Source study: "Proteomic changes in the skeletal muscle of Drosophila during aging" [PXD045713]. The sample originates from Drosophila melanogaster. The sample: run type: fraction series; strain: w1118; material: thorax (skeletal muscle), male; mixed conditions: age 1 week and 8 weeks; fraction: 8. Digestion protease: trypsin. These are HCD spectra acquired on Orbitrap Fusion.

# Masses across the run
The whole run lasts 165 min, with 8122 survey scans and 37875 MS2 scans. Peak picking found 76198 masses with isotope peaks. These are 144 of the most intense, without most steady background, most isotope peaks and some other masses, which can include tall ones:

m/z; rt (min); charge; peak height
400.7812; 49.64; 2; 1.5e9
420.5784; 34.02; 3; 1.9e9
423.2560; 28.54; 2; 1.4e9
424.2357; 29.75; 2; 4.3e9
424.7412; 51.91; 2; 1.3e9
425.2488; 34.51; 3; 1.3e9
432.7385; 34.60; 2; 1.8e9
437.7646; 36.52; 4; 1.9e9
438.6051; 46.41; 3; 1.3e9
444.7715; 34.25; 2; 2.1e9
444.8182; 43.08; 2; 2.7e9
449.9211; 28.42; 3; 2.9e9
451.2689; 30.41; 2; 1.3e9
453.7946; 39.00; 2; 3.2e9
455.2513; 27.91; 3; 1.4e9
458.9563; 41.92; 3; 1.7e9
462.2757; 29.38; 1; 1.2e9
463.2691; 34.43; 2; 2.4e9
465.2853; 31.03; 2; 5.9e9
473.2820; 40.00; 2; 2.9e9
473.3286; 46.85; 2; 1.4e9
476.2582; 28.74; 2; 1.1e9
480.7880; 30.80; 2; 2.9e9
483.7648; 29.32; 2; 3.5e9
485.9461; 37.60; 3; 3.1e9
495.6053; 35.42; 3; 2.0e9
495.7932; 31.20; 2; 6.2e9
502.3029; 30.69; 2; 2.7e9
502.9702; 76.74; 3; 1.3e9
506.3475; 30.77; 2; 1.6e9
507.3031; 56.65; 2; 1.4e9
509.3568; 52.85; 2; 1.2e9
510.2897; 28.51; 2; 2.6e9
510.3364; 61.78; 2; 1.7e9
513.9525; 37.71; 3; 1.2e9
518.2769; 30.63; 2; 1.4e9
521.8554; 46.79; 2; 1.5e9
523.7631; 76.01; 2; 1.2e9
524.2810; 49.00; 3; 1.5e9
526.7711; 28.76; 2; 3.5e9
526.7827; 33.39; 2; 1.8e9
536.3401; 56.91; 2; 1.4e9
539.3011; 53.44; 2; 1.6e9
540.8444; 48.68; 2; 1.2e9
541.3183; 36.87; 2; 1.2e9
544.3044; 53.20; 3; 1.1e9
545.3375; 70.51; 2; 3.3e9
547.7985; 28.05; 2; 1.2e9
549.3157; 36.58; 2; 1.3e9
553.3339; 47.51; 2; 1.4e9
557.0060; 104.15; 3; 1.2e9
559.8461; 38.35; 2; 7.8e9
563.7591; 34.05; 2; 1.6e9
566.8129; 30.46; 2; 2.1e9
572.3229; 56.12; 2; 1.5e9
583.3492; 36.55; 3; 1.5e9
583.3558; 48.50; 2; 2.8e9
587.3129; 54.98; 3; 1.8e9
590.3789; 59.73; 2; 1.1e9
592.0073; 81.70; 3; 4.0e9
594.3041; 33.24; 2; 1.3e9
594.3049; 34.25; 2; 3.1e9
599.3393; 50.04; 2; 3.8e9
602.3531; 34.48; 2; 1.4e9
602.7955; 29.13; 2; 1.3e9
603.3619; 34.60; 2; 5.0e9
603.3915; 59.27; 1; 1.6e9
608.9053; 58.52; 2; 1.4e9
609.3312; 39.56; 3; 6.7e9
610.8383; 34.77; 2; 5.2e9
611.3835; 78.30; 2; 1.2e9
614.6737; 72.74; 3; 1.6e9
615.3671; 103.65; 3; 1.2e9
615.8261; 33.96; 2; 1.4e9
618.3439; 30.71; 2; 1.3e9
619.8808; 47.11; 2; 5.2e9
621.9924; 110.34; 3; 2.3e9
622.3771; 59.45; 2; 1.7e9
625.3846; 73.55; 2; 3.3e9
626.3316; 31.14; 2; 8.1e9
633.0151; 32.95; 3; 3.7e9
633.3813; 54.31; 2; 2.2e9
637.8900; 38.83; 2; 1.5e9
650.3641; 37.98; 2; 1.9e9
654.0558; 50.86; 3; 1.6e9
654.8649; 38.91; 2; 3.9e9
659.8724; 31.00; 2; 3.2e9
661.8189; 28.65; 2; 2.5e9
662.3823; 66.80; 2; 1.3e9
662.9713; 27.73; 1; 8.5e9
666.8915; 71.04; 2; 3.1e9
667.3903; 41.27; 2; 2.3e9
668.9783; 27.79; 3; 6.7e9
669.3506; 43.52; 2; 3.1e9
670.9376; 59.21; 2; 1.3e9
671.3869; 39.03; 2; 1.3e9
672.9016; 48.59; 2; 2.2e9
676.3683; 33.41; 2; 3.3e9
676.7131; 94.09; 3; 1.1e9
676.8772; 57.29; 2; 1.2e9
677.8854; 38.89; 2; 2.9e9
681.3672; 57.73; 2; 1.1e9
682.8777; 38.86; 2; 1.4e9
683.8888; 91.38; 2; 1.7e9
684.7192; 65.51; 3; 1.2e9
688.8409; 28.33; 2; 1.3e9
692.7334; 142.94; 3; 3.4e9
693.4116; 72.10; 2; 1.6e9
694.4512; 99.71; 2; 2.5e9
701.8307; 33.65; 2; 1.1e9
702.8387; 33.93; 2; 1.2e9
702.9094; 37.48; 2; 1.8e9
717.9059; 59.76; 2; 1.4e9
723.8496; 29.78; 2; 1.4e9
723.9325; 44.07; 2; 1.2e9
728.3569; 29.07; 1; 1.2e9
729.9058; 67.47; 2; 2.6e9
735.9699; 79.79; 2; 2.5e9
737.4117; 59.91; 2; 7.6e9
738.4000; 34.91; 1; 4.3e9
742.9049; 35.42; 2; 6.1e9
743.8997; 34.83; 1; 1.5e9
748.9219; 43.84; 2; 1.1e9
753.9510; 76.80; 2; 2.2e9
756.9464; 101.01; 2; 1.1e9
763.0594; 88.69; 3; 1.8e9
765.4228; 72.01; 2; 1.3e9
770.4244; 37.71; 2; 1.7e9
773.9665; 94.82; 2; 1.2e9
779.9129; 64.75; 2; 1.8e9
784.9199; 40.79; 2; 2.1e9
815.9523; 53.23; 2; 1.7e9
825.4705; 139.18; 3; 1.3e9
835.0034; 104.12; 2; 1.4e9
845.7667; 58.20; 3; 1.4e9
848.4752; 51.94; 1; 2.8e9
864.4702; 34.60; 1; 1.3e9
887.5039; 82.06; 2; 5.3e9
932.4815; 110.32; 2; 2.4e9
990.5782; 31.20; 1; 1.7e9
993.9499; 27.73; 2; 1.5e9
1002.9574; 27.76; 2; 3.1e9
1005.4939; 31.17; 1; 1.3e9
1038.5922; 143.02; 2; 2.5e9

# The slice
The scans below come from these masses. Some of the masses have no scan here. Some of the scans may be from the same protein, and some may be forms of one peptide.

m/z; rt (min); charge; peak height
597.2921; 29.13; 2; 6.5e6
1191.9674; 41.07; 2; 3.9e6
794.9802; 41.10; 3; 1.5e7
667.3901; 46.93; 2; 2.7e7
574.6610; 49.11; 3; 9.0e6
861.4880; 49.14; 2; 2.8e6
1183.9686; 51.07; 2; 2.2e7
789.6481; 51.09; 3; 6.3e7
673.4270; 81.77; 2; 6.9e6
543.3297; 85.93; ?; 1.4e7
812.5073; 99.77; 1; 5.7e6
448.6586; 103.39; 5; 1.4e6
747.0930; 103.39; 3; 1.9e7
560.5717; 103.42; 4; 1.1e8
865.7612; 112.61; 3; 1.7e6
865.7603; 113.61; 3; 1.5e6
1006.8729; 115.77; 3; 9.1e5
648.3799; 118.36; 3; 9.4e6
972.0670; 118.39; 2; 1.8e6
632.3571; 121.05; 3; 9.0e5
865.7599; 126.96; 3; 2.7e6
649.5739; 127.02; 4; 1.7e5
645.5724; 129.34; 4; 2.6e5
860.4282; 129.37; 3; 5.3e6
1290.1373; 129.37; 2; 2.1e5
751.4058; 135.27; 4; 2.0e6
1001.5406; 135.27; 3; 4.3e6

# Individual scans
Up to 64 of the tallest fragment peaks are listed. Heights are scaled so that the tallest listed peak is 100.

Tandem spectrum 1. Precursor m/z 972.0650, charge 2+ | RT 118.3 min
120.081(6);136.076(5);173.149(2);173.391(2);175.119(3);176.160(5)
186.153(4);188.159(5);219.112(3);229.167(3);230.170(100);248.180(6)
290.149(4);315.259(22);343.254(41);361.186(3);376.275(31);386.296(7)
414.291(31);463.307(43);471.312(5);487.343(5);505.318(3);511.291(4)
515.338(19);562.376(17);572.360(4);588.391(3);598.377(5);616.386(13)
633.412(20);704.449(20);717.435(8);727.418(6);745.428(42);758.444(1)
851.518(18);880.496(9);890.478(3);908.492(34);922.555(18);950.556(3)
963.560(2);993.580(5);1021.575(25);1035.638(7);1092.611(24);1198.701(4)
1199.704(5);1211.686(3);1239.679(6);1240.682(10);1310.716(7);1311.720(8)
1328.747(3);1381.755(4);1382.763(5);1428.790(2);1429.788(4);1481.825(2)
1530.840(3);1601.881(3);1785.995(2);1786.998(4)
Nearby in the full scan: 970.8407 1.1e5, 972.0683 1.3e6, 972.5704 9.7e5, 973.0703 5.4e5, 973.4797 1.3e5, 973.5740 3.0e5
Candidates:
1. [TMT6plex]-LATTEYLAFAAVSK[TMT6plex]: 0.99
What each peak is: 120.081: immonium F, 136.076: immonium Y, 219.112: AF internal, 230.170: whole tag, 290.149: AFA internal, 315.259: a1+, 343.254: b1+, 361.186: AFAA internal, 376.275: y1+, 386.296: a2+, 414.291: b2+, 463.307: y2+, 487.343: a3+, 515.338: b3+, 562.376: y3+, 588.391: a4+, 598.377: b4-H2O+, 616.386: b4+, 633.412: y4+, 704.449: y5+, 717.435: a5+, 727.418: b5-H2O+, 745.428: b5+, 851.518: y6+, 880.496: a6+, 890.478: b6-H2O+, 908.492: b6+, 922.555: y7+, 963.560: precursor-NH3++, 993.580: a7+, 1021.575: b7+, 1035.638: y8+, 1092.611: b8+, 1198.701: y9+, 1199.704: y9+ isotope, 1211.686: a9+, 1239.679: b9+, 1310.716: b10+, 1311.720: b10+ isotope, 1381.755: b11+, 1382.763: b11+ isotope, 1428.790: y11+, 1429.788: y11+ isotope

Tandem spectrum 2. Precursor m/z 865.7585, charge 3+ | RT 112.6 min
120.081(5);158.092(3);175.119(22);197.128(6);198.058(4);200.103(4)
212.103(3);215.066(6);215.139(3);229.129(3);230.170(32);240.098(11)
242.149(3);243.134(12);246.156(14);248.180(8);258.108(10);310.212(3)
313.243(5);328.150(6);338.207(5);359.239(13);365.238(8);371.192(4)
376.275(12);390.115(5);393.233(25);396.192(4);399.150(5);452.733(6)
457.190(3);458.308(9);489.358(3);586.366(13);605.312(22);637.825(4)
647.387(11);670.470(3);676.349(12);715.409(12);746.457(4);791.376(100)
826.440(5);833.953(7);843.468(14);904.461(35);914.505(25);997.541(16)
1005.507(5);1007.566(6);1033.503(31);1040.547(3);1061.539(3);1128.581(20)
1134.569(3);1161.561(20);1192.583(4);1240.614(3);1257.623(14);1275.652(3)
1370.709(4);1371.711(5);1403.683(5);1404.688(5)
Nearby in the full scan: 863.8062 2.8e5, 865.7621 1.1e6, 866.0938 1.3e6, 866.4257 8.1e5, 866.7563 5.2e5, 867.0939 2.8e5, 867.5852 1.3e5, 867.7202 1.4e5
Candidates:
1. [TMT6plex]-YPDADLEQLEMM[Oxidation]AQEQVLAR: 0.85
2. [TMT6plex]-YPDADLEQLEM[Oxidation]MAQEQVLAR: 0.15
What each peak is (top candidate): 158.092: y1-NH3+, 175.119: y1+, 200.103: AQ internal, 215.139: LE-CO internal, 229.129: y2-NH3+, 230.170: whole tag, 240.098: EQ-H2O internal, 242.149: QL internal, 243.134: LE internal, 246.156: y2+, 258.108: EQ internal, 359.239: y3+, 365.238: a1+, 371.192: LEQ internal, 393.233: b1+, 399.150: PDAD internal, 458.308: y4+, 586.366: y5+, 605.312: b3+, 676.349: b4+, 715.409: y6+, 791.376: b5+, 826.440: y7-NH3+, 843.468: y7+, 904.461: b6+, 914.505: y8+, 997.541: y9-CH4SO+, 1005.507: a7+, 1033.503: b7+, 1061.539: y9+, 1128.581: y10-CH4SO+, 1161.561: b8+, 1192.583: y10+, 1257.623: b9-NH3+, 1370.709: y12-CH4SO+, 1371.711: y12-CH4SO+ isotope, 1403.683: b10+, 1404.688: b10+ isotope

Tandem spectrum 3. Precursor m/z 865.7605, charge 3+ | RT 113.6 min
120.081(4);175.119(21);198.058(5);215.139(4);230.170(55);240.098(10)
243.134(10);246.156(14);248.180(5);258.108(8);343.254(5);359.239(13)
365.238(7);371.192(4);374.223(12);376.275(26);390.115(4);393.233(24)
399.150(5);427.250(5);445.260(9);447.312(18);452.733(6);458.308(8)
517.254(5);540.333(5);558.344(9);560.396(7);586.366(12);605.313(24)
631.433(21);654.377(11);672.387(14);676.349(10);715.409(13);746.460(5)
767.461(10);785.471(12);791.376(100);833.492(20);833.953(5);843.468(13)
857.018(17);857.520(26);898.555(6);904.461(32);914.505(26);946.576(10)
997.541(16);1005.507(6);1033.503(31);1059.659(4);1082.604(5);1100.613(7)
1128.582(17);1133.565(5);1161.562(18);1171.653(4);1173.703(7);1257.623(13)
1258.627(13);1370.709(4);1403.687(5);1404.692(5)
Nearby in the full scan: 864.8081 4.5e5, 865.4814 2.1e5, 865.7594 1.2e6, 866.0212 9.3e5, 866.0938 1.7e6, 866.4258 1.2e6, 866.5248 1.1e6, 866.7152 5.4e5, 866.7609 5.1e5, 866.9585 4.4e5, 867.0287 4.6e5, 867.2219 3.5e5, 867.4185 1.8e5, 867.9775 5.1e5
The same precursor as scan 2. A modification may sit on another residue here, which would move the fragments between the two sites. Recurring here: that scan's y1+, y2+, y3+, y4+, y5+, y6+, y7+ and y8+.
Candidates:
1. [TMT6plex]-YPDADLEQLEM[Oxidation]MAQEQVLAR: 0.50
2. [TMT6plex]-YPDADLEQLEMM[Oxidation]AQEQVLAR: 0.45
What each peak is (top candidate): 175.119: y1+, 215.139: LE-CO internal, 230.170: whole tag, 240.098: EQ-H2O internal, 243.134: LE internal, 246.156: y2+, 258.108: EQ internal, 359.239: y3+, 365.238: a1+, 371.192: LEQ internal, 393.233: b1+, 399.150: PDAD internal, 458.308: y4+, 586.366: y5+, 605.313: b3+, 676.349: b4+, 715.409: y6+, 791.376: b5+, 843.468: y7+, 904.461: b6+, 914.505: y8+, 1005.507: a7+, 1033.503: b7+, 1128.582: y10-CH4SO+, 1133.565: a8+, 1161.562: b8+, 1257.623: b9-NH3+, 1258.627: b9-NH3+ isotope, 1370.709: y12-CH4SO+, 1403.687: b10+, 1404.692: b10+ isotope

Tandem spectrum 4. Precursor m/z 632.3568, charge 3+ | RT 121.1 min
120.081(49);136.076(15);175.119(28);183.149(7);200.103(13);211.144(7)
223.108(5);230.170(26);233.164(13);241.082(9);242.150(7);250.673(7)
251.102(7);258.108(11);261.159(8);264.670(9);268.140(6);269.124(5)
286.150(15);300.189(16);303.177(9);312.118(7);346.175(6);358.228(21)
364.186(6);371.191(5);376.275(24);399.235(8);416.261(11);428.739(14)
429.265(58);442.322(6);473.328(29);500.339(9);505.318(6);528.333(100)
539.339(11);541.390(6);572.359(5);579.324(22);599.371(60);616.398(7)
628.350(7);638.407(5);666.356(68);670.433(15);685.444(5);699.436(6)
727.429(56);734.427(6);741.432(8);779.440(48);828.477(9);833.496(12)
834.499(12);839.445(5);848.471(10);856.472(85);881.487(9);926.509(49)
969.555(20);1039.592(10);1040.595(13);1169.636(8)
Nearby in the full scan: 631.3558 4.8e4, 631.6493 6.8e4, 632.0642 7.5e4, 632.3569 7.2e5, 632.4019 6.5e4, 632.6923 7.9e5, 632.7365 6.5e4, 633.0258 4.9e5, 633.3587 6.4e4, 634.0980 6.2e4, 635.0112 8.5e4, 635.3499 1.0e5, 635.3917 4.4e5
Candidates:
1. [TMT6plex]-QAVAQELFLSYLQR: 0.99
What each peak is: 120.081: immonium F, 136.076: immonium Y, 175.119: y1+, 200.103: AQ internal, 223.108: SY-CO internal, 230.170: whole tag, 233.164: LF-CO internal, 242.150: LQ internal, 251.102: SY internal, 258.108: QE internal, 261.159: LF internal, 286.150: y2-NH3+, 303.177: y2+, 346.175: LSY-H2O internal, 358.228: b1+, 364.186: LSY internal, 371.191: QEL internal, 399.235: y3-NH3+, 416.261: y3+, 429.265: b2+, 500.339: a3+, 528.333: b3+, 579.324: y4+, 599.371: b4+, 666.356: y5+, 699.436: a5+, 727.429: b5+, 779.440: y6+, 828.477: a6+, 839.445: b6-NH3+, 856.472: b6+, 926.509: y7+, 969.555: b7+, 1039.592: y8+, 1040.595: y8+ isotope

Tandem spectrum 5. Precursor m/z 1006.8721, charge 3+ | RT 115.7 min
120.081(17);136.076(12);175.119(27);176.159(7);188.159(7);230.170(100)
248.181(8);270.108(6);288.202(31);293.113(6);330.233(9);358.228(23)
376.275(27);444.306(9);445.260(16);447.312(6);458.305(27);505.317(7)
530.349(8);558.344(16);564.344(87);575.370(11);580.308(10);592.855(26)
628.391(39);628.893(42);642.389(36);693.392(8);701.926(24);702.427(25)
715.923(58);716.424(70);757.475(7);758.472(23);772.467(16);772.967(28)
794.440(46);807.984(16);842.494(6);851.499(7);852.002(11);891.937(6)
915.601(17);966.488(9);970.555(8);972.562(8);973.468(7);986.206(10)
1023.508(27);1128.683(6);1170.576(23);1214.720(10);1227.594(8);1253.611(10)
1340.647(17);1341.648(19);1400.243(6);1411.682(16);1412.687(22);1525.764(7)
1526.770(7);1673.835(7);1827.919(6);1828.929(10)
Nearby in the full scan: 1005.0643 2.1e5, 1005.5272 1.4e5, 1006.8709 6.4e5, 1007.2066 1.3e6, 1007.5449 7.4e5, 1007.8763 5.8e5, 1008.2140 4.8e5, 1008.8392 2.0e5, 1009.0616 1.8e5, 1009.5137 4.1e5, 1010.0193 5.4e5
Candidates:
1. [TMT6plex]-QSLK[TMT6plex]PDGVFIASM[Oxidation]FGGDTLYELR: 0.99
What each peak is: 120.081: immonium F, 136.076: immonium Y, 175.119: y1+, 230.170: whole tag, 270.108: PDG internal, 288.202: y2+, 293.113: YE internal, 330.233: a1+, 358.228: b1+, 445.260: b2+, 458.305: b4++, 530.349: a3+, 558.344: b3+, 564.344: b6++, 580.308: y4+, 592.855: b7++, 642.389: b8++, 693.392: y5+, 715.923: b9++, 716.424: b9++ isotope, 772.467: b10++, 772.967: b10++ isotope, 794.440: y6+, 807.984: b11++, 842.494: b12-H2O++, 851.499: b12++, 852.002: b12++ isotope, 915.601: b4+, 966.488: y8+, 1023.508: y9+, 1170.576: y10+, 1253.611: y11-CH4SO+, 1340.647: y12-CH4SO+, 1341.648: y12-CH4SO+ isotope, 1411.682: y13-CH4SO+, 1412.687: y13-CH4SO+ isotope, 1827.919: y17-CH4SO+, 1828.929: y17-CH4SO+ isotope

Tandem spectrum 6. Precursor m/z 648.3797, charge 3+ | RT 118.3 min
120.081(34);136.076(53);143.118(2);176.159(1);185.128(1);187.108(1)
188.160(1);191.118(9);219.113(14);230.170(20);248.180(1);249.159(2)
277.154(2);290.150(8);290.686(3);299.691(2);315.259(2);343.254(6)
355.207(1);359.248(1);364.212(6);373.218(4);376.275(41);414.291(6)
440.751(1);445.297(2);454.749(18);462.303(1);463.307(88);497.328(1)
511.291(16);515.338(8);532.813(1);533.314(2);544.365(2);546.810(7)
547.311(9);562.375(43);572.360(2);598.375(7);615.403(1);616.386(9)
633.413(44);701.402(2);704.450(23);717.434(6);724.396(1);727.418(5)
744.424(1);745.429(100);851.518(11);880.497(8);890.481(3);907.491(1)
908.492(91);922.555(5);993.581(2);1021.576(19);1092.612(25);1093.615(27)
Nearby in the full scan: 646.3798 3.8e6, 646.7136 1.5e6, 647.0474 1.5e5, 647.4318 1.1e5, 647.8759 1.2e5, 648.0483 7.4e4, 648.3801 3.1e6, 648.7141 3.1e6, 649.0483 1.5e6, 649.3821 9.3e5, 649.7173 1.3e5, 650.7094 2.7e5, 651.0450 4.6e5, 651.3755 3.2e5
Same neutral mass as scan 1, in a different charge state and at about the same time. Shared peaks include scan 1's b8+, y1+, y2+, y3+, y4+, y5+, y6+ and y7+.
Candidates:
1. [TMT6plex]-LATTEYLAFAAVSK[TMT6plex]: 0.99
What each peak is: 120.081: immonium F, 136.076: immonium Y, 185.128: LA internal, 187.108: VS internal, 191.118: AF-CO internal, 219.113: AF internal, 230.170: whole tag, 249.159: YL-CO internal, 277.154: YL internal, 290.150: AFA internal, 315.259: a1+, 343.254: b1+, 359.248: y1-NH3+, 376.275: y1+, 414.291: b2+, 445.297: y2-H2O+, 463.307: y2+, 497.328: b3-H2O+, 515.338: b3+, 544.365: y3-H2O+, 562.375: y3+, 598.375: b4-H2O+, 615.403: y4-H2O+, 616.386: b4+, 633.413: y4+, 704.450: y5+, 717.434: a5+, 727.418: b5-H2O+, 745.429: b5+, 851.518: y6+, 880.497: a6+, 890.481: b6-H2O+, 908.492: b6+, 922.555: y7+, 993.581: a7+, 1021.576: b7+, 1092.612: b8+, 1093.615: b8+ isotope

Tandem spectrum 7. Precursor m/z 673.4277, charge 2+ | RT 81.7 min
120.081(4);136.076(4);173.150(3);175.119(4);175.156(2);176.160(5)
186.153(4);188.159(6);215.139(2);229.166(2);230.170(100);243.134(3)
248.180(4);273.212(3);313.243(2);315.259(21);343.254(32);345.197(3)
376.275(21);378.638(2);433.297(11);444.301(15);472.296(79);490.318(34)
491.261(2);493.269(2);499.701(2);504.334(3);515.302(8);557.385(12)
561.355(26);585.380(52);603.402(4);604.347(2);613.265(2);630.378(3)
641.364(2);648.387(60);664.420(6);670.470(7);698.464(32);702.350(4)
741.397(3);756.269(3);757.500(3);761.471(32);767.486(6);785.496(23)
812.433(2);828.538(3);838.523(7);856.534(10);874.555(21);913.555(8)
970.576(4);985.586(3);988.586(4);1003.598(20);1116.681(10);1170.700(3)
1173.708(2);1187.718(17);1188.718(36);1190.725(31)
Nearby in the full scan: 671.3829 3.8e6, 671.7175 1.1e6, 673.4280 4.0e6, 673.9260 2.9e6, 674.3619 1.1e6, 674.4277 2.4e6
Candidates:
1. [TMT6plex]-LELLSAGGK[TMT6plex]: 0.99
What each peak is: 215.139: EL-CO internal, 230.170: whole tag, 243.134: EL internal, 315.259: a1+, 343.254: b1+, 376.275: y1+, 433.297: y2+, 444.301: a2+, 472.296: b2+, 490.318: y3+, 557.385: a3+, 561.355: y4+, 585.380: b3+, 630.378: y5-H2O+, 648.387: y5+, 664.420: precursor-H2O++, 670.470: a4+, 698.464: b4+, 757.500: a5+, 761.471: y6+, 767.486: b5-H2O+, 785.496: b5+, 828.538: a6+, 838.523: b6-H2O+, 856.534: b6+, 874.555: y7+, 913.555: b7+, 970.576: b8+, 985.586: y8-H2O+, 1003.598: y8+

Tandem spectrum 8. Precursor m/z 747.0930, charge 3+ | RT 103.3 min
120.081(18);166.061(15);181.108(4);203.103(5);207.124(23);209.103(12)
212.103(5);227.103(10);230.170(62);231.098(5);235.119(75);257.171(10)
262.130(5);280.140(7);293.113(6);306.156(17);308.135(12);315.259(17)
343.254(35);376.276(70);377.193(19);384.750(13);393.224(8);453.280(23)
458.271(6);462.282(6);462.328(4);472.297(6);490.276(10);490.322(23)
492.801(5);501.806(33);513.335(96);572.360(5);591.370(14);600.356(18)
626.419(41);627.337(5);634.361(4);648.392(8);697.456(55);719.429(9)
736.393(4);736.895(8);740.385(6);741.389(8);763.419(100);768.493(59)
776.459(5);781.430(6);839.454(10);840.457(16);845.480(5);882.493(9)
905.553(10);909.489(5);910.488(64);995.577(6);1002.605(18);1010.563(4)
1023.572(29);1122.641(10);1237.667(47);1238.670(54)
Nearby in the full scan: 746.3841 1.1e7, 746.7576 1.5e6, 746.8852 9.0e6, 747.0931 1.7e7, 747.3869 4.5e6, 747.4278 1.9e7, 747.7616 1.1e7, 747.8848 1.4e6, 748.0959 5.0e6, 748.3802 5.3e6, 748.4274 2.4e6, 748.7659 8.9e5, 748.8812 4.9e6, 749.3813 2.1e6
Candidates:
1. [TMT6plex]-LFTGDFIVDPHAALHK[TMT6plex]: 0.99
What each peak is: 120.081: immonium F, 181.108: HA-CO internal, 207.124: PH-CO internal, 209.103: HA internal, 230.170: whole tag, 235.119: PH internal, 257.171: y2++, 280.140: HAA internal, 306.156: PHA internal, 315.259: a1+, 343.254: b1+, 376.276: y1+, 377.193: PHAA internal, 384.750: y5++, 393.224: HAAL internal, 453.280: y6++, 462.328: a2+, 490.276: PHAAL internal, 490.322: b2+, 501.806: y7++, 513.335: y2+, 591.370: b3+, 626.419: y3+, 627.337: PHAALH internal, 648.392: b4+, 697.456: y4+, 736.393: b11++, 763.419: b5+, 768.493: y5+, 882.493: a6+, 905.553: y6+, 910.488: b6+, 995.577: a7+, 1002.605: y7+, 1023.572: b7+, 1122.641: b8+, 1237.667: b9+, 1238.670: b9+ isotope

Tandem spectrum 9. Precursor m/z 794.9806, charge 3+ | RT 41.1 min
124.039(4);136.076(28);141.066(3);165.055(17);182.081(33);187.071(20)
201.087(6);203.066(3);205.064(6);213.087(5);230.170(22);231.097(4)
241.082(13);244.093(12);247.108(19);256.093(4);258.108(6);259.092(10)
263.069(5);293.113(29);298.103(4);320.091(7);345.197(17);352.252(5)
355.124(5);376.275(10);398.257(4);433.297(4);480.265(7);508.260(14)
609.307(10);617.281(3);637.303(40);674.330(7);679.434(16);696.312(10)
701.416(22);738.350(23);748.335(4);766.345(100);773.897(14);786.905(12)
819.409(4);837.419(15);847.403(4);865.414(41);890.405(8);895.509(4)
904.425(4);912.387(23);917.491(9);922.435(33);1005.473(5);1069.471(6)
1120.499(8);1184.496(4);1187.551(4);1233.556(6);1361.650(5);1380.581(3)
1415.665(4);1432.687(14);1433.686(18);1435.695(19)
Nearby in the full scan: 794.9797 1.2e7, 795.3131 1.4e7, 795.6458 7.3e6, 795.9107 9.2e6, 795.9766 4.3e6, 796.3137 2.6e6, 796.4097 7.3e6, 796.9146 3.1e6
Candidates:
1. [TMT6plex]-DYEEVGM[Oxidation]DSGDGEGEGAEEY: 0.90
What each peak is: 136.076: immonium Y, 182.081: y1+, 187.071: GE internal, 201.087: AE internal, 203.066: DS internal, 205.064: GM[Oxidation] internal, 230.170: whole tag, 231.097: EE-CO internal, 241.082: EE-H2O internal, 244.093: GEG internal, 258.108: EGA internal, 259.092: EE internal, 263.069: M[Oxidation]D internal, 293.113: y2-H2O+, 320.091: GM[Oxidation]D internal, 345.197: b1+, 480.265: a2+, 508.260: b2+, 609.307: a3+, 637.303: b3+, 738.350: a4+, 748.335: b4-H2O+, 766.345: b4+, 837.419: a5+, 847.403: b5-H2O+, 865.414: b5+, 904.425: b6-H2O+, 922.435: b6+, 1005.473: b7-CH4SO+, 1069.471: b7+, 1120.499: b8-CH4SO+, 1184.496: b8+

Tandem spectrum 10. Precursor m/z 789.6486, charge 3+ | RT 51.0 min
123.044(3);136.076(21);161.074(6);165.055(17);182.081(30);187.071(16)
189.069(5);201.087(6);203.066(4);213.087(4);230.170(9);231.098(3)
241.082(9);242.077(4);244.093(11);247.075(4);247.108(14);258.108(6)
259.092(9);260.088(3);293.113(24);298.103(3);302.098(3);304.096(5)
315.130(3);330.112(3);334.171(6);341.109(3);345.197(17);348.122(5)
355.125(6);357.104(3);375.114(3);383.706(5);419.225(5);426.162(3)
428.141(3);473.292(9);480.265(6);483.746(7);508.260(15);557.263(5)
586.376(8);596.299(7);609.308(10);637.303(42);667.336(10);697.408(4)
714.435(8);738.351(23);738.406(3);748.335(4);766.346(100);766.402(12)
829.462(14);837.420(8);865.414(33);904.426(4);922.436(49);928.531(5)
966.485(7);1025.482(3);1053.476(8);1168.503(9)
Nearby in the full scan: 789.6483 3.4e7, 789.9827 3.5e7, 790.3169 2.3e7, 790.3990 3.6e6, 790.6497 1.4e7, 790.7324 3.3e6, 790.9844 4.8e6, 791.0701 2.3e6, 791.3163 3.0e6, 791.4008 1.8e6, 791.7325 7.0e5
Relative to scan 9, the neutral mass is about 16.00 Da lighter. Shared peaks include scan 9's b1+, b2+, b3+, b4+, b5+, b6+ and y1+. Shifted by that mass: scan 9's b7+ to 1053.476, b8+ to 1168.503.
Candidates:
1. [TMT6plex]-DYEEVGMDSGDGEGEGAEEY: 0.90
What each peak is: 136.076: immonium Y, 161.074: GM-CO internal, 182.081: y1+, 187.071: GE internal, 189.069: GM internal, 201.087: AE internal, 203.066: DS internal, 230.170: whole tag, 231.098: EE-CO internal, 241.082: EE-H2O internal, 242.077: DSG-H2O internal, 244.093: GEG internal, 247.075: MD internal, 258.108: EGA internal, 259.092: EE internal, 260.088: DSG internal, 293.113: y2-H2O+, 302.098: DGE internal, 304.096: GMD internal, 315.130: GEGA internal, 345.197: b1+, 375.114: DSGD internal, 480.265: a2+, 508.260: b2+, 609.308: a3+, 637.303: b3+, 738.351: a4+, 748.335: b4-H2O+, 766.346: b4+, 837.420: a5+, 865.414: b5+, 904.426: b6-H2O+, 922.436: b6+, 1025.482: a7+, 1053.476: b7+, 1168.503: b8+

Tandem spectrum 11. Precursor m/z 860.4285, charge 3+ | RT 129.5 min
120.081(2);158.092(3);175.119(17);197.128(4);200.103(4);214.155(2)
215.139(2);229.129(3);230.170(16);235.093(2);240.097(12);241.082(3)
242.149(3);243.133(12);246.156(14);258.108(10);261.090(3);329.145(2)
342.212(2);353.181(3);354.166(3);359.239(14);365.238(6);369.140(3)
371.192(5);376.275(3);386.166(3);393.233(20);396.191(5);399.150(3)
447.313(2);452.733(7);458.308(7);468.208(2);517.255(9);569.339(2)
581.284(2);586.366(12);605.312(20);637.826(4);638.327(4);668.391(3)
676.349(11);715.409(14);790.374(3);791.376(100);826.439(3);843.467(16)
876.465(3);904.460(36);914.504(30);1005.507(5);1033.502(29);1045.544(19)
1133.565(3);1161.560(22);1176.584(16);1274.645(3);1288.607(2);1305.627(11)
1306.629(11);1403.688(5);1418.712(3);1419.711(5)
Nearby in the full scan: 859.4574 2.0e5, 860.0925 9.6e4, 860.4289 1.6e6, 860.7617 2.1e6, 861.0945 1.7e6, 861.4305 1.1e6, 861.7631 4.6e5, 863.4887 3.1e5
Against scan 2, this peptide measures about 15.99 Da lighter. Shared peaks include scan 2's y1+, y2+, y3+, y4+, y5+, y6+, y7+ and y8+. Moved by the same mass: that scan's y9+ to 1045.544, y10+ to 1176.584.
Candidates:
1. [TMT6plex]-YPDADLEQLEMMAQEQVLAR: 0.99
What each peak is: 158.092: y1-NH3+, 175.119: y1+, 200.103: AQ internal, 214.155: QL-CO internal, 215.139: LE-CO internal, 229.129: y2-NH3+, 230.170: whole tag, 240.097: EQ-H2O internal, 242.149: QL internal, 243.133: LE internal, 246.156: y2+, 258.108: EQ internal, 261.090: EM internal, 329.145: AQE internal, 342.212: y3-NH3+, 353.181: LEQ-H2O internal, 359.239: y3+, 365.238: a1+, 371.192: LEQ internal, 386.166: QEQ internal, 393.233: b1+, 399.150: PDAD internal, 458.308: y4+, 569.339: y5-NH3+, 586.366: y5+, 605.312: b3+, 676.349: b4+, 715.409: y6+, 791.376: b5+, 826.439: y7-NH3+, 843.467: y7+, 876.465: a6+, 904.460: b6+, 914.504: y8+, 1005.507: a7+, 1033.502: b7+, 1045.544: y9+, 1133.565: a8+, 1161.560: b8+, 1176.584: y10+, 1274.645: b9+, 1288.607: y11-NH3+, 1305.627: y11+, 1306.629: y11+ isotope, 1403.688: b10+, 1418.712: y12+, 1419.711: y12+ isotope

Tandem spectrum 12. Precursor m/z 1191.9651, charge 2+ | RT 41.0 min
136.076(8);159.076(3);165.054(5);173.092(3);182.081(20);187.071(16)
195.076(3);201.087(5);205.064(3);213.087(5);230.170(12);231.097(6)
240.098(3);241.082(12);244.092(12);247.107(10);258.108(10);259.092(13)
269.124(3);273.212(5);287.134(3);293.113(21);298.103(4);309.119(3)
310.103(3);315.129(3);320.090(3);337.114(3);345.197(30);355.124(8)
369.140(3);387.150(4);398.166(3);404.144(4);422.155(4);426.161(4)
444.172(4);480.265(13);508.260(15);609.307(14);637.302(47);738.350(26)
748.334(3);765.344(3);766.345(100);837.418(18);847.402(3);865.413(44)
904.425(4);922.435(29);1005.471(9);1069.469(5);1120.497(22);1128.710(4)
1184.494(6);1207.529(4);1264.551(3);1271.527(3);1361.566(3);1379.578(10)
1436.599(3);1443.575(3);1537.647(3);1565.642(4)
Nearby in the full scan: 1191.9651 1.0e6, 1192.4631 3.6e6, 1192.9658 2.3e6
The same neutral mass as scan 9, at another charge and at about the same time. The peaks in common include scan 9's b2+, b3+, b4+, b5+, b6+, b7+, b8+ and y1+.
Candidates:
1. [TMT6plex]-DYEEVGM[Oxidation]DSGDGEGEGAEEY: 0.99
What each peak is: 136.076: immonium Y, 159.076: GE-CO internal, 173.092: AE-CO internal, 182.081: y1+, 187.071: GE internal, 201.087: AE internal, 205.064: GM[Oxidation] internal, 230.170: whole tag, 231.097: EE-CO internal, 240.098: EGA-H2O internal, 241.082: EE-H2O internal, 244.092: GEG internal, 258.108: EGA internal, 259.092: EE internal, 293.113: y2-H2O+, 315.129: GEGA internal, 320.090: GM[Oxidation]D internal, 345.197: b1+, 387.150: EGAE internal, 422.155: y3-H2O+, 480.265: a2+, 508.260: b2+, 609.307: a3+, 637.302: b3+, 738.350: a4+, 748.334: b4-H2O+, 766.345: b4+, 837.418: a5+, 847.402: b5-H2O+, 865.413: b5+, 904.425: b6-H2O+, 922.435: b6+, 1005.471: b7-CH4SO+, 1069.469: b7+, 1120.497: b8-CH4SO+, 1184.494: b8+, 1207.529: b9-CH4SO+, 1264.551: b10-CH4SO+, 1271.527: b9+, 1379.578: b11-CH4SO+, 1436.599: b12-CH4SO+, 1443.575: b11+, 1565.642: b13-CH4SO+

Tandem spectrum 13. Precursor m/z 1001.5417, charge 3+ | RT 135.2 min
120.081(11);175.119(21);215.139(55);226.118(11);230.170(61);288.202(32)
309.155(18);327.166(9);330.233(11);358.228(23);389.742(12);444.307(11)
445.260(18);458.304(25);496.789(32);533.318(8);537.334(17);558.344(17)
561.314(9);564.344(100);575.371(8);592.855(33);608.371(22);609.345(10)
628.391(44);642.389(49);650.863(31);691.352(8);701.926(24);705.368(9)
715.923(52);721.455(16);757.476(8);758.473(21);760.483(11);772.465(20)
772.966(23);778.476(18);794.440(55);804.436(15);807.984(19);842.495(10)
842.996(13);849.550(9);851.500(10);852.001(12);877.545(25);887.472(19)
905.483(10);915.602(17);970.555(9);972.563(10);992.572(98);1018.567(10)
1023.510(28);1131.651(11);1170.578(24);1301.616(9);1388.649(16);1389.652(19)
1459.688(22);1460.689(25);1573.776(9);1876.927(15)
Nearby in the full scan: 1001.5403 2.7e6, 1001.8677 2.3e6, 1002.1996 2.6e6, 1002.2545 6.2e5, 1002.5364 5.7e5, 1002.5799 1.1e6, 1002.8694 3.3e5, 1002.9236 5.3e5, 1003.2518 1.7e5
Compared with scan 5, this peptide measures about 15.99 Da lighter. Shared peaks include scan 5's b10++, b11++, b12++, y1+, y2+, y6+, y9+ and y10+.
Candidates:
1. [TMT6plex]-QSLK[TMT6plex]PDGVFIASMFGGDTLYELR: 0.99
What each peak is: 120.081: immonium F, 175.119: y1+, 215.139: TL internal, 230.170: whole tag, 288.202: y2+, 330.233: a1+, 358.228: b1+, 445.260: b2+, 458.304: b4++, 558.344: b3+, 564.344: b6++, 592.855: b7++, 642.389: b8++, 715.923: b9++, 772.465: b10++, 772.966: b10++ isotope, 794.440: y6+, 807.984: b11++, 842.495: b12-H2O++, 842.996: b12-H2O++ isotope, 851.500: b12++, 852.001: b12++ isotope, 915.602: b4+, 1023.510: y9+, 1170.578: y10+, 1301.616: y11+, 1388.649: y12+, 1389.652: y12+ isotope, 1459.688: y13+, 1460.689: y13+ isotope

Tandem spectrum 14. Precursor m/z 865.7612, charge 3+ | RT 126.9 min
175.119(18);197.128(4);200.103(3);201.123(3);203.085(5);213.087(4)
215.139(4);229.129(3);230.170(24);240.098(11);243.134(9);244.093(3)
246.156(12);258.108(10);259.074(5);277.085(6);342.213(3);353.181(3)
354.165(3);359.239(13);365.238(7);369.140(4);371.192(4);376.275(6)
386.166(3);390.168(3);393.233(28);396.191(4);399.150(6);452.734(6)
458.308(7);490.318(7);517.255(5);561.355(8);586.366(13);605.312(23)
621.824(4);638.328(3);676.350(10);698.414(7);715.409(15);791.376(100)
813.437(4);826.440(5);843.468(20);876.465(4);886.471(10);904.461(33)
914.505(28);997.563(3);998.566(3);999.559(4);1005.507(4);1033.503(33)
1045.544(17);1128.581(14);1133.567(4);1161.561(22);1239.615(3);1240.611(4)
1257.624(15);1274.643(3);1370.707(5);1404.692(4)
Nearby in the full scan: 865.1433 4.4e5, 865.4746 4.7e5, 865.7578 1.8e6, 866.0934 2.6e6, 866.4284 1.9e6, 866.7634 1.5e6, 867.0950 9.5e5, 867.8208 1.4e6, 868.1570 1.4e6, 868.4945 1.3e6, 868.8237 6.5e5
The same precursor as scan 2, but 14 min later. A modification may sit on another residue here, which would move the fragments between the two sites. Recurring here: that scan's y1+, y2+, y3+, y4+, y5+, y6+, y7+ and y8+.
Candidates:
1. [TMT6plex]-YPDADLEQLEM[Oxidation]MAQEQVLAR: 0.98
What each peak is: 175.119: y1+, 200.103: AQ internal, 203.085: MA internal, 213.087: PD internal, 215.139: LE-CO internal, 229.129: y2-NH3+, 230.170: whole tag, 240.098: EQ-H2O internal, 243.134: LE internal, 246.156: y2+, 258.108: EQ internal, 259.074: EM[Oxidation]-H2O internal, 277.085: EM[Oxidation] internal, 342.213: y3-NH3+, 353.181: LEQ-H2O internal, 359.239: y3+, 365.238: a1+, 371.192: LEQ internal, 386.166: QEQ internal, 390.168: LEM[Oxidation] internal, 393.233: b1+, 399.150: PDAD internal, 458.308: y4+, 586.366: y5+, 605.312: b3+, 676.350: b4+, 715.409: y6+, 791.376: b5+, 826.440: y7-NH3+, 843.468: y7+, 876.465: a6+, 904.461: b6+, 914.505: y8+, 1005.507: a7+, 1033.503: b7+, 1045.544: y9+, 1128.581: y10-CH4SO+, 1133.567: a8+, 1161.561: b8+, 1257.624: b9-NH3+, 1274.643: b9+, 1370.707: y12-CH4SO+

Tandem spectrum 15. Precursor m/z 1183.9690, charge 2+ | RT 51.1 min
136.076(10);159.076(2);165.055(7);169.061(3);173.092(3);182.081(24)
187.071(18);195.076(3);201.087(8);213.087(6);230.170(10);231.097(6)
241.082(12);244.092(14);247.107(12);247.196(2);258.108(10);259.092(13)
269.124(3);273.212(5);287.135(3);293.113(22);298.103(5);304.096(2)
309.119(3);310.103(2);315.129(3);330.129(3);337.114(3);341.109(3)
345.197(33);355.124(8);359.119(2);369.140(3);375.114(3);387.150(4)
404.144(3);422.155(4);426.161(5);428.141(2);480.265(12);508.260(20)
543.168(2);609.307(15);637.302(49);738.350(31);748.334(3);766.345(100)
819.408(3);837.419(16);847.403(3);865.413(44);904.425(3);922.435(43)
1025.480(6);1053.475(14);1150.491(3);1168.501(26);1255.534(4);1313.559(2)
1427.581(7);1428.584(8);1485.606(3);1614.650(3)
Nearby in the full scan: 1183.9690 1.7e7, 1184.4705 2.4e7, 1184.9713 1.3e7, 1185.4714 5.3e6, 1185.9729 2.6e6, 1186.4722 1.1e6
Same neutral mass as scan 10, in a different charge state and at about the same time. Shared peaks include that scan's b2+, b3+, b4+, b5+, b6+, b7+, b8+ and y1+.
Candidates:
1. [TMT6plex]-DYEEVGMDSGDGEGEGAEEY: 0.99
What each peak is: 136.076: immonium Y, 159.076: GE-CO internal, 169.061: GE-H2O internal, 173.092: AE-CO internal, 182.081: y1+, 187.071: GE internal, 201.087: AE internal, 230.170: whole tag, 231.097: EE-CO internal, 241.082: EE-H2O internal, 244.092: GEG internal, 258.108: EGA internal, 259.092: EE internal, 293.113: y2-H2O+, 304.096: GMD internal, 315.129: GEGA internal, 330.129: AEE internal, 345.197: b1+, 359.119: GDGE internal, 375.114: DSGD internal, 387.150: EGAE internal, 422.155: y3-H2O+, 480.265: a2+, 508.260: b2+, 609.307: a3+, 637.302: b3+, 738.350: a4+, 748.334: b4-H2O+, 766.345: b4+, 837.419: a5+, 847.403: b5-H2O+, 865.413: b5+, 904.425: b6-H2O+, 922.435: b6+, 1025.480: a7+, 1053.475: b7+, 1150.491: b8-H2O+, 1168.501: b8+, 1255.534: b9+, 1427.581: b11+, 1428.584: b11+ isotope

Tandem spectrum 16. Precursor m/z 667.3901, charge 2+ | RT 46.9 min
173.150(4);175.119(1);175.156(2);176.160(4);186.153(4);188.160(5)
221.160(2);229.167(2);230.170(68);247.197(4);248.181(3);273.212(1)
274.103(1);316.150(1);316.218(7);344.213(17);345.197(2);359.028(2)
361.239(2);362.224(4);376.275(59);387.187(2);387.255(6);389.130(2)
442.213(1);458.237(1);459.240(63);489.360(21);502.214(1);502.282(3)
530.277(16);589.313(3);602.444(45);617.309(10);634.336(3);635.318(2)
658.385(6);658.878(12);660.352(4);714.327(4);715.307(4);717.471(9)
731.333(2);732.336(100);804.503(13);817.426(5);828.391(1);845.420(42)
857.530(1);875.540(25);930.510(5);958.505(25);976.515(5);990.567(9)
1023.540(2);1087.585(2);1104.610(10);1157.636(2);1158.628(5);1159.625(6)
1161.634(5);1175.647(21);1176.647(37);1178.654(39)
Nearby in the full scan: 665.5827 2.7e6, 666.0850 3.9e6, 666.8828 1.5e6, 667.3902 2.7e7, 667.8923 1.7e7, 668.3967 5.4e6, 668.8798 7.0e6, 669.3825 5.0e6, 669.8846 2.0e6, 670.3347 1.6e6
Candidates:
1. [TMT6plex]-NDASDLIK[TMT6plex]: 0.99
What each peak is: 230.170: whole tag, 274.103: DAS internal, 316.150: SDL internal, 316.218: a1+, 344.213: b1+, 376.275: y1+, 387.187: ASDL internal, 389.130: DASD internal, 442.213: b2-NH3+, 459.240: b2+, 489.360: y2+, 502.282: a3+, 530.277: b3+, 589.313: a4+, 602.444: y3+, 617.309: b4+, 658.385: precursor-H2O++, 658.878: precursor-NH3++, 714.327: b5-H2O+, 715.307: b5-NH3+, 717.471: y4+, 732.336: b5+, 804.503: y5+, 817.426: a6+, 828.391: b6-NH3+, 845.420: b6+, 857.530: y6-H2O+, 875.540: y6+, 930.510: a7+, 958.505: b7+, 990.567: y7+

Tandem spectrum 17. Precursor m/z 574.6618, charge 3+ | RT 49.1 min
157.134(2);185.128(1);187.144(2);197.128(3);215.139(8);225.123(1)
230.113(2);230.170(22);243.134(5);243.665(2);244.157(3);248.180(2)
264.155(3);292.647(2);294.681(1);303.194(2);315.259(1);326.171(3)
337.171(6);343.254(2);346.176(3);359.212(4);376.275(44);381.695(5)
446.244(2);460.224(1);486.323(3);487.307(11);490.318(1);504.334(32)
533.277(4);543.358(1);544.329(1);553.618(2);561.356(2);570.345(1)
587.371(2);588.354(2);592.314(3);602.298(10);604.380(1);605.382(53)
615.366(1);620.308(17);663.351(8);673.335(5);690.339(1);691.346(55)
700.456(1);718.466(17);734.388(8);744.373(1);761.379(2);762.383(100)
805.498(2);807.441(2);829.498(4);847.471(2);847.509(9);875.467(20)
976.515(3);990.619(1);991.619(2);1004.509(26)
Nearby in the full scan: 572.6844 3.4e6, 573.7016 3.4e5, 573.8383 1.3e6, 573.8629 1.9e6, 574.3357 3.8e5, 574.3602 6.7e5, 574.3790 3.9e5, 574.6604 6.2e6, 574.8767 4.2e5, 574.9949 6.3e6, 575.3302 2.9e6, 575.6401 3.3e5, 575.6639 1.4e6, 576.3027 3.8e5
Candidates:
1. [TMT6plex]-ESSSAAIEITQK[TMT6plex]: 0.99
What each peak is: 157.134: AI-CO internal, 185.128: AI internal, 187.144: IT-CO internal, 197.128: IT-H2O internal, 215.139: IT internal, 225.123: IE-H2O internal, 230.113: TQ internal, 230.170: whole tag, 243.134: IE internal, 244.157: y2-NH3++, 294.681: y3-NH3++, 303.194: y3++, 359.212: b1+, 376.275: y1+, 446.244: b2+, 486.323: y2-H2O+, 487.307: y2-NH3+, 504.334: y2+, 533.277: b3+, 587.371: y3-H2O+, 588.354: y3-NH3+, 592.314: a4+, 602.298: b4-H2O+, 605.382: y3+, 620.308: b4+, 663.351: a5+, 673.335: b5-H2O+, 691.346: b5+, 700.456: y4-H2O+, 718.466: y4+, 734.388: a6+, 744.373: b6-H2O+, 762.383: b6+, 829.498: y5-H2O+, 847.471: a7+, 847.509: y5+, 875.467: b7+, 976.515: a8+, 1004.509: b8+

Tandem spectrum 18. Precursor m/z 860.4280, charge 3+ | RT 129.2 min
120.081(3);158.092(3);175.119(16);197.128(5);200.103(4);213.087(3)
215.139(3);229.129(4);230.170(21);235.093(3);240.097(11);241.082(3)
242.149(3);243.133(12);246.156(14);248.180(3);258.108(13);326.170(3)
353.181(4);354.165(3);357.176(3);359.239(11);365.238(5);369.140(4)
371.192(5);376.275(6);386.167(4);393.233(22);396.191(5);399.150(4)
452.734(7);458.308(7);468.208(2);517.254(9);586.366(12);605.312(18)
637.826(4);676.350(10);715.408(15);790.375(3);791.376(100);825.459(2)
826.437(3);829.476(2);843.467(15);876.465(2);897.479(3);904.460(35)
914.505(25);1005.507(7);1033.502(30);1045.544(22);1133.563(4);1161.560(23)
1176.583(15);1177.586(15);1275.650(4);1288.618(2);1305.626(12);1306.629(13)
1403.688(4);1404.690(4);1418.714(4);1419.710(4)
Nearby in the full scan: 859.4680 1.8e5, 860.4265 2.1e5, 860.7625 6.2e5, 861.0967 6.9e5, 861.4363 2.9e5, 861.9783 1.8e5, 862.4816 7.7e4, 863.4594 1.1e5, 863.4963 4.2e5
Same precursor as scan 11 and at about the same time. Recurring here: that scan's y5+, y6+, y7+, y8+, y9+, y10+, y11+ and y12+.
Candidates:
1. [TMT6plex]-YPDADLEQLEMMAQEQVLAR: 0.99
What each peak is: 158.092: y1-NH3+, 175.119: y1+, 200.103: AQ internal, 213.087: PD internal, 215.139: LE-CO internal, 229.129: y2-NH3+, 230.170: whole tag, 240.097: EQ-H2O internal, 242.149: QL internal, 243.133: LE internal, 246.156: y2+, 258.108: EQ internal, 353.181: LEQ-H2O internal, 357.176: EQV internal, 359.239: y3+, 365.238: a1+, 371.192: LEQ internal, 386.167: QEQ internal, 393.233: b1+, 399.150: PDAD internal, 458.308: y4+, 586.366: y5+, 605.312: b3+, 676.350: b4+, 715.408: y6+, 791.376: b5+, 825.459: y7-H2O+, 826.437: y7-NH3+, 843.467: y7+, 876.465: a6+, 897.479: y8-NH3+, 904.460: b6+, 914.505: y8+, 1005.507: a7+, 1033.502: b7+, 1045.544: y9+, 1133.563: a8+, 1161.560: b8+, 1176.583: y10+, 1177.586: y10+ isotope, 1305.626: y11+, 1306.629: y11+ isotope, 1403.688: b10+, 1404.690: b10+ isotope, 1418.714: y12+, 1419.710: y12+ isotope

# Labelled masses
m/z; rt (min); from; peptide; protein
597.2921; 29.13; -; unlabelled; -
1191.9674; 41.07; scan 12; [TMT6plex]-DYEEVGM[Oxidation]DSGDGEGEGAEEY; alphaTub84D (or a close relative)
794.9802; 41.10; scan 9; [TMT6plex]-DYEEVGM[Oxidation]DSGDGEGEGAEEY; alphaTub84D (or a close relative)
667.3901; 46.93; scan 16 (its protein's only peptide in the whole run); [TMT6plex]-NDASDLIK[TMT6plex]; Tsp29Fa (rests on one peptide)
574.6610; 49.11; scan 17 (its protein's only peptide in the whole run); [TMT6plex]-ESSSAAIEITQK[TMT6plex]; BcDNA.LD23634 (Q9V3Y5) (rests on one peptide)
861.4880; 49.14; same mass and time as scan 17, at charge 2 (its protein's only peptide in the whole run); [TMT6plex]-ESSSAAIEITQK[TMT6plex]; BcDNA.LD23634 (Q9V3Y5) (rests on one peptide)
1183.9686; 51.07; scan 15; [TMT6plex]-DYEEVGMDSGDGEGEGAEEY; alphaTub84D (or a close relative)
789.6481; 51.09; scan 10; [TMT6plex]-DYEEVGMDSGDGEGEGAEEY; alphaTub84D (or a close relative)
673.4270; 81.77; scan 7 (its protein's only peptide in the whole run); [TMT6plex]-LELLSAGGK[TMT6plex]; MOG interacting and ectopic P-granules protein 1 (Q3KN57) (rests on one peptide)
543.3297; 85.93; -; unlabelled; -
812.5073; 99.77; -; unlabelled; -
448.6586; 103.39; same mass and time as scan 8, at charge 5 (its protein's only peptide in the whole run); [TMT6plex]-LFTGDFIVDPHAALHK[TMT6plex]; Idgf2 (rests on one peptide)
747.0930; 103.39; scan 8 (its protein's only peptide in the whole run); [TMT6plex]-LFTGDFIVDPHAALHK[TMT6plex]; Idgf2 (rests on one peptide)
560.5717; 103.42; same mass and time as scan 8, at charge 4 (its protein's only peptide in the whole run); [TMT6plex]-LFTGDFIVDPHAALHK[TMT6plex]; Idgf2 (rests on one peptide)
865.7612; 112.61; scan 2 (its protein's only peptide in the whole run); [TMT6plex]-YPDADLEQLEMM[Oxidation]AQEQVLAR (site uncertain); Calx (rests on one peptide)
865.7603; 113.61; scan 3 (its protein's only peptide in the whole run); [TMT6plex]-YPDADLEQLEM[Oxidation]MAQEQVLAR (site uncertain); Calx (rests on one peptide)
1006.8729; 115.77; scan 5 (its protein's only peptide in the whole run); [TMT6plex]-QSLK[TMT6plex]PDGVFIASM[Oxidation]FGGDTLYELR; Arginine-hydroxylase NDUFAF5, mitochondrial (Q7K1S1) (rests on one peptide)
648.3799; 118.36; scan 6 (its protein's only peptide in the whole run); [TMT6plex]-LATTEYLAFAAVSK[TMT6plex]; Uncharacterized protein, isoform D (A1Z7S4) (rests on one peptide)
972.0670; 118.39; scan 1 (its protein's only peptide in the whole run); [TMT6plex]-LATTEYLAFAAVSK[TMT6plex]; Uncharacterized protein, isoform D (A1Z7S4) (rests on one peptide)
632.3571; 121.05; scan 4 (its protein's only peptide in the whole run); [TMT6plex]-QAVAQELFLSYLQR; RE25285p (Q7KTB0) (rests on one peptide)
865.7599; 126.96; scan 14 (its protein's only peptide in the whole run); [TMT6plex]-YPDADLEQLEM[Oxidation]MAQEQVLAR; Calx (rests on one peptide)
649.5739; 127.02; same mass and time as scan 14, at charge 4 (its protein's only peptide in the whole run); [TMT6plex]-YPDADLEQLEM[Oxidation]MAQEQVLAR; Calx (rests on one peptide)
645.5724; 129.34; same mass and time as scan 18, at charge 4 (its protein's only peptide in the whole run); [TMT6plex]-YPDADLEQLEMMAQEQVLAR; Calx (rests on one peptide)
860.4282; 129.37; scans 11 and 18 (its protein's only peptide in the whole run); [TMT6plex]-YPDADLEQLEMMAQEQVLAR; Calx (rests on one peptide)
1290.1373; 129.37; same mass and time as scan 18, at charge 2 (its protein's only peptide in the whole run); [TMT6plex]-YPDADLEQLEMMAQEQVLAR; Calx (rests on one peptide)
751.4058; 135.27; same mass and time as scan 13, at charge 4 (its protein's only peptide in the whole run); [TMT6plex]-QSLK[TMT6plex]PDGVFIASMFGGDTLYELR; Arginine-hydroxylase NDUFAF5, mitochondrial (Q7K1S1) (rests on one peptide)
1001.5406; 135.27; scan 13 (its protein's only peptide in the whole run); [TMT6plex]-QSLK[TMT6plex]PDGVFIASMFGGDTLYELR; Arginine-hydroxylase NDUFAF5, mitochondrial (Q7K1S1) (rests on one peptide)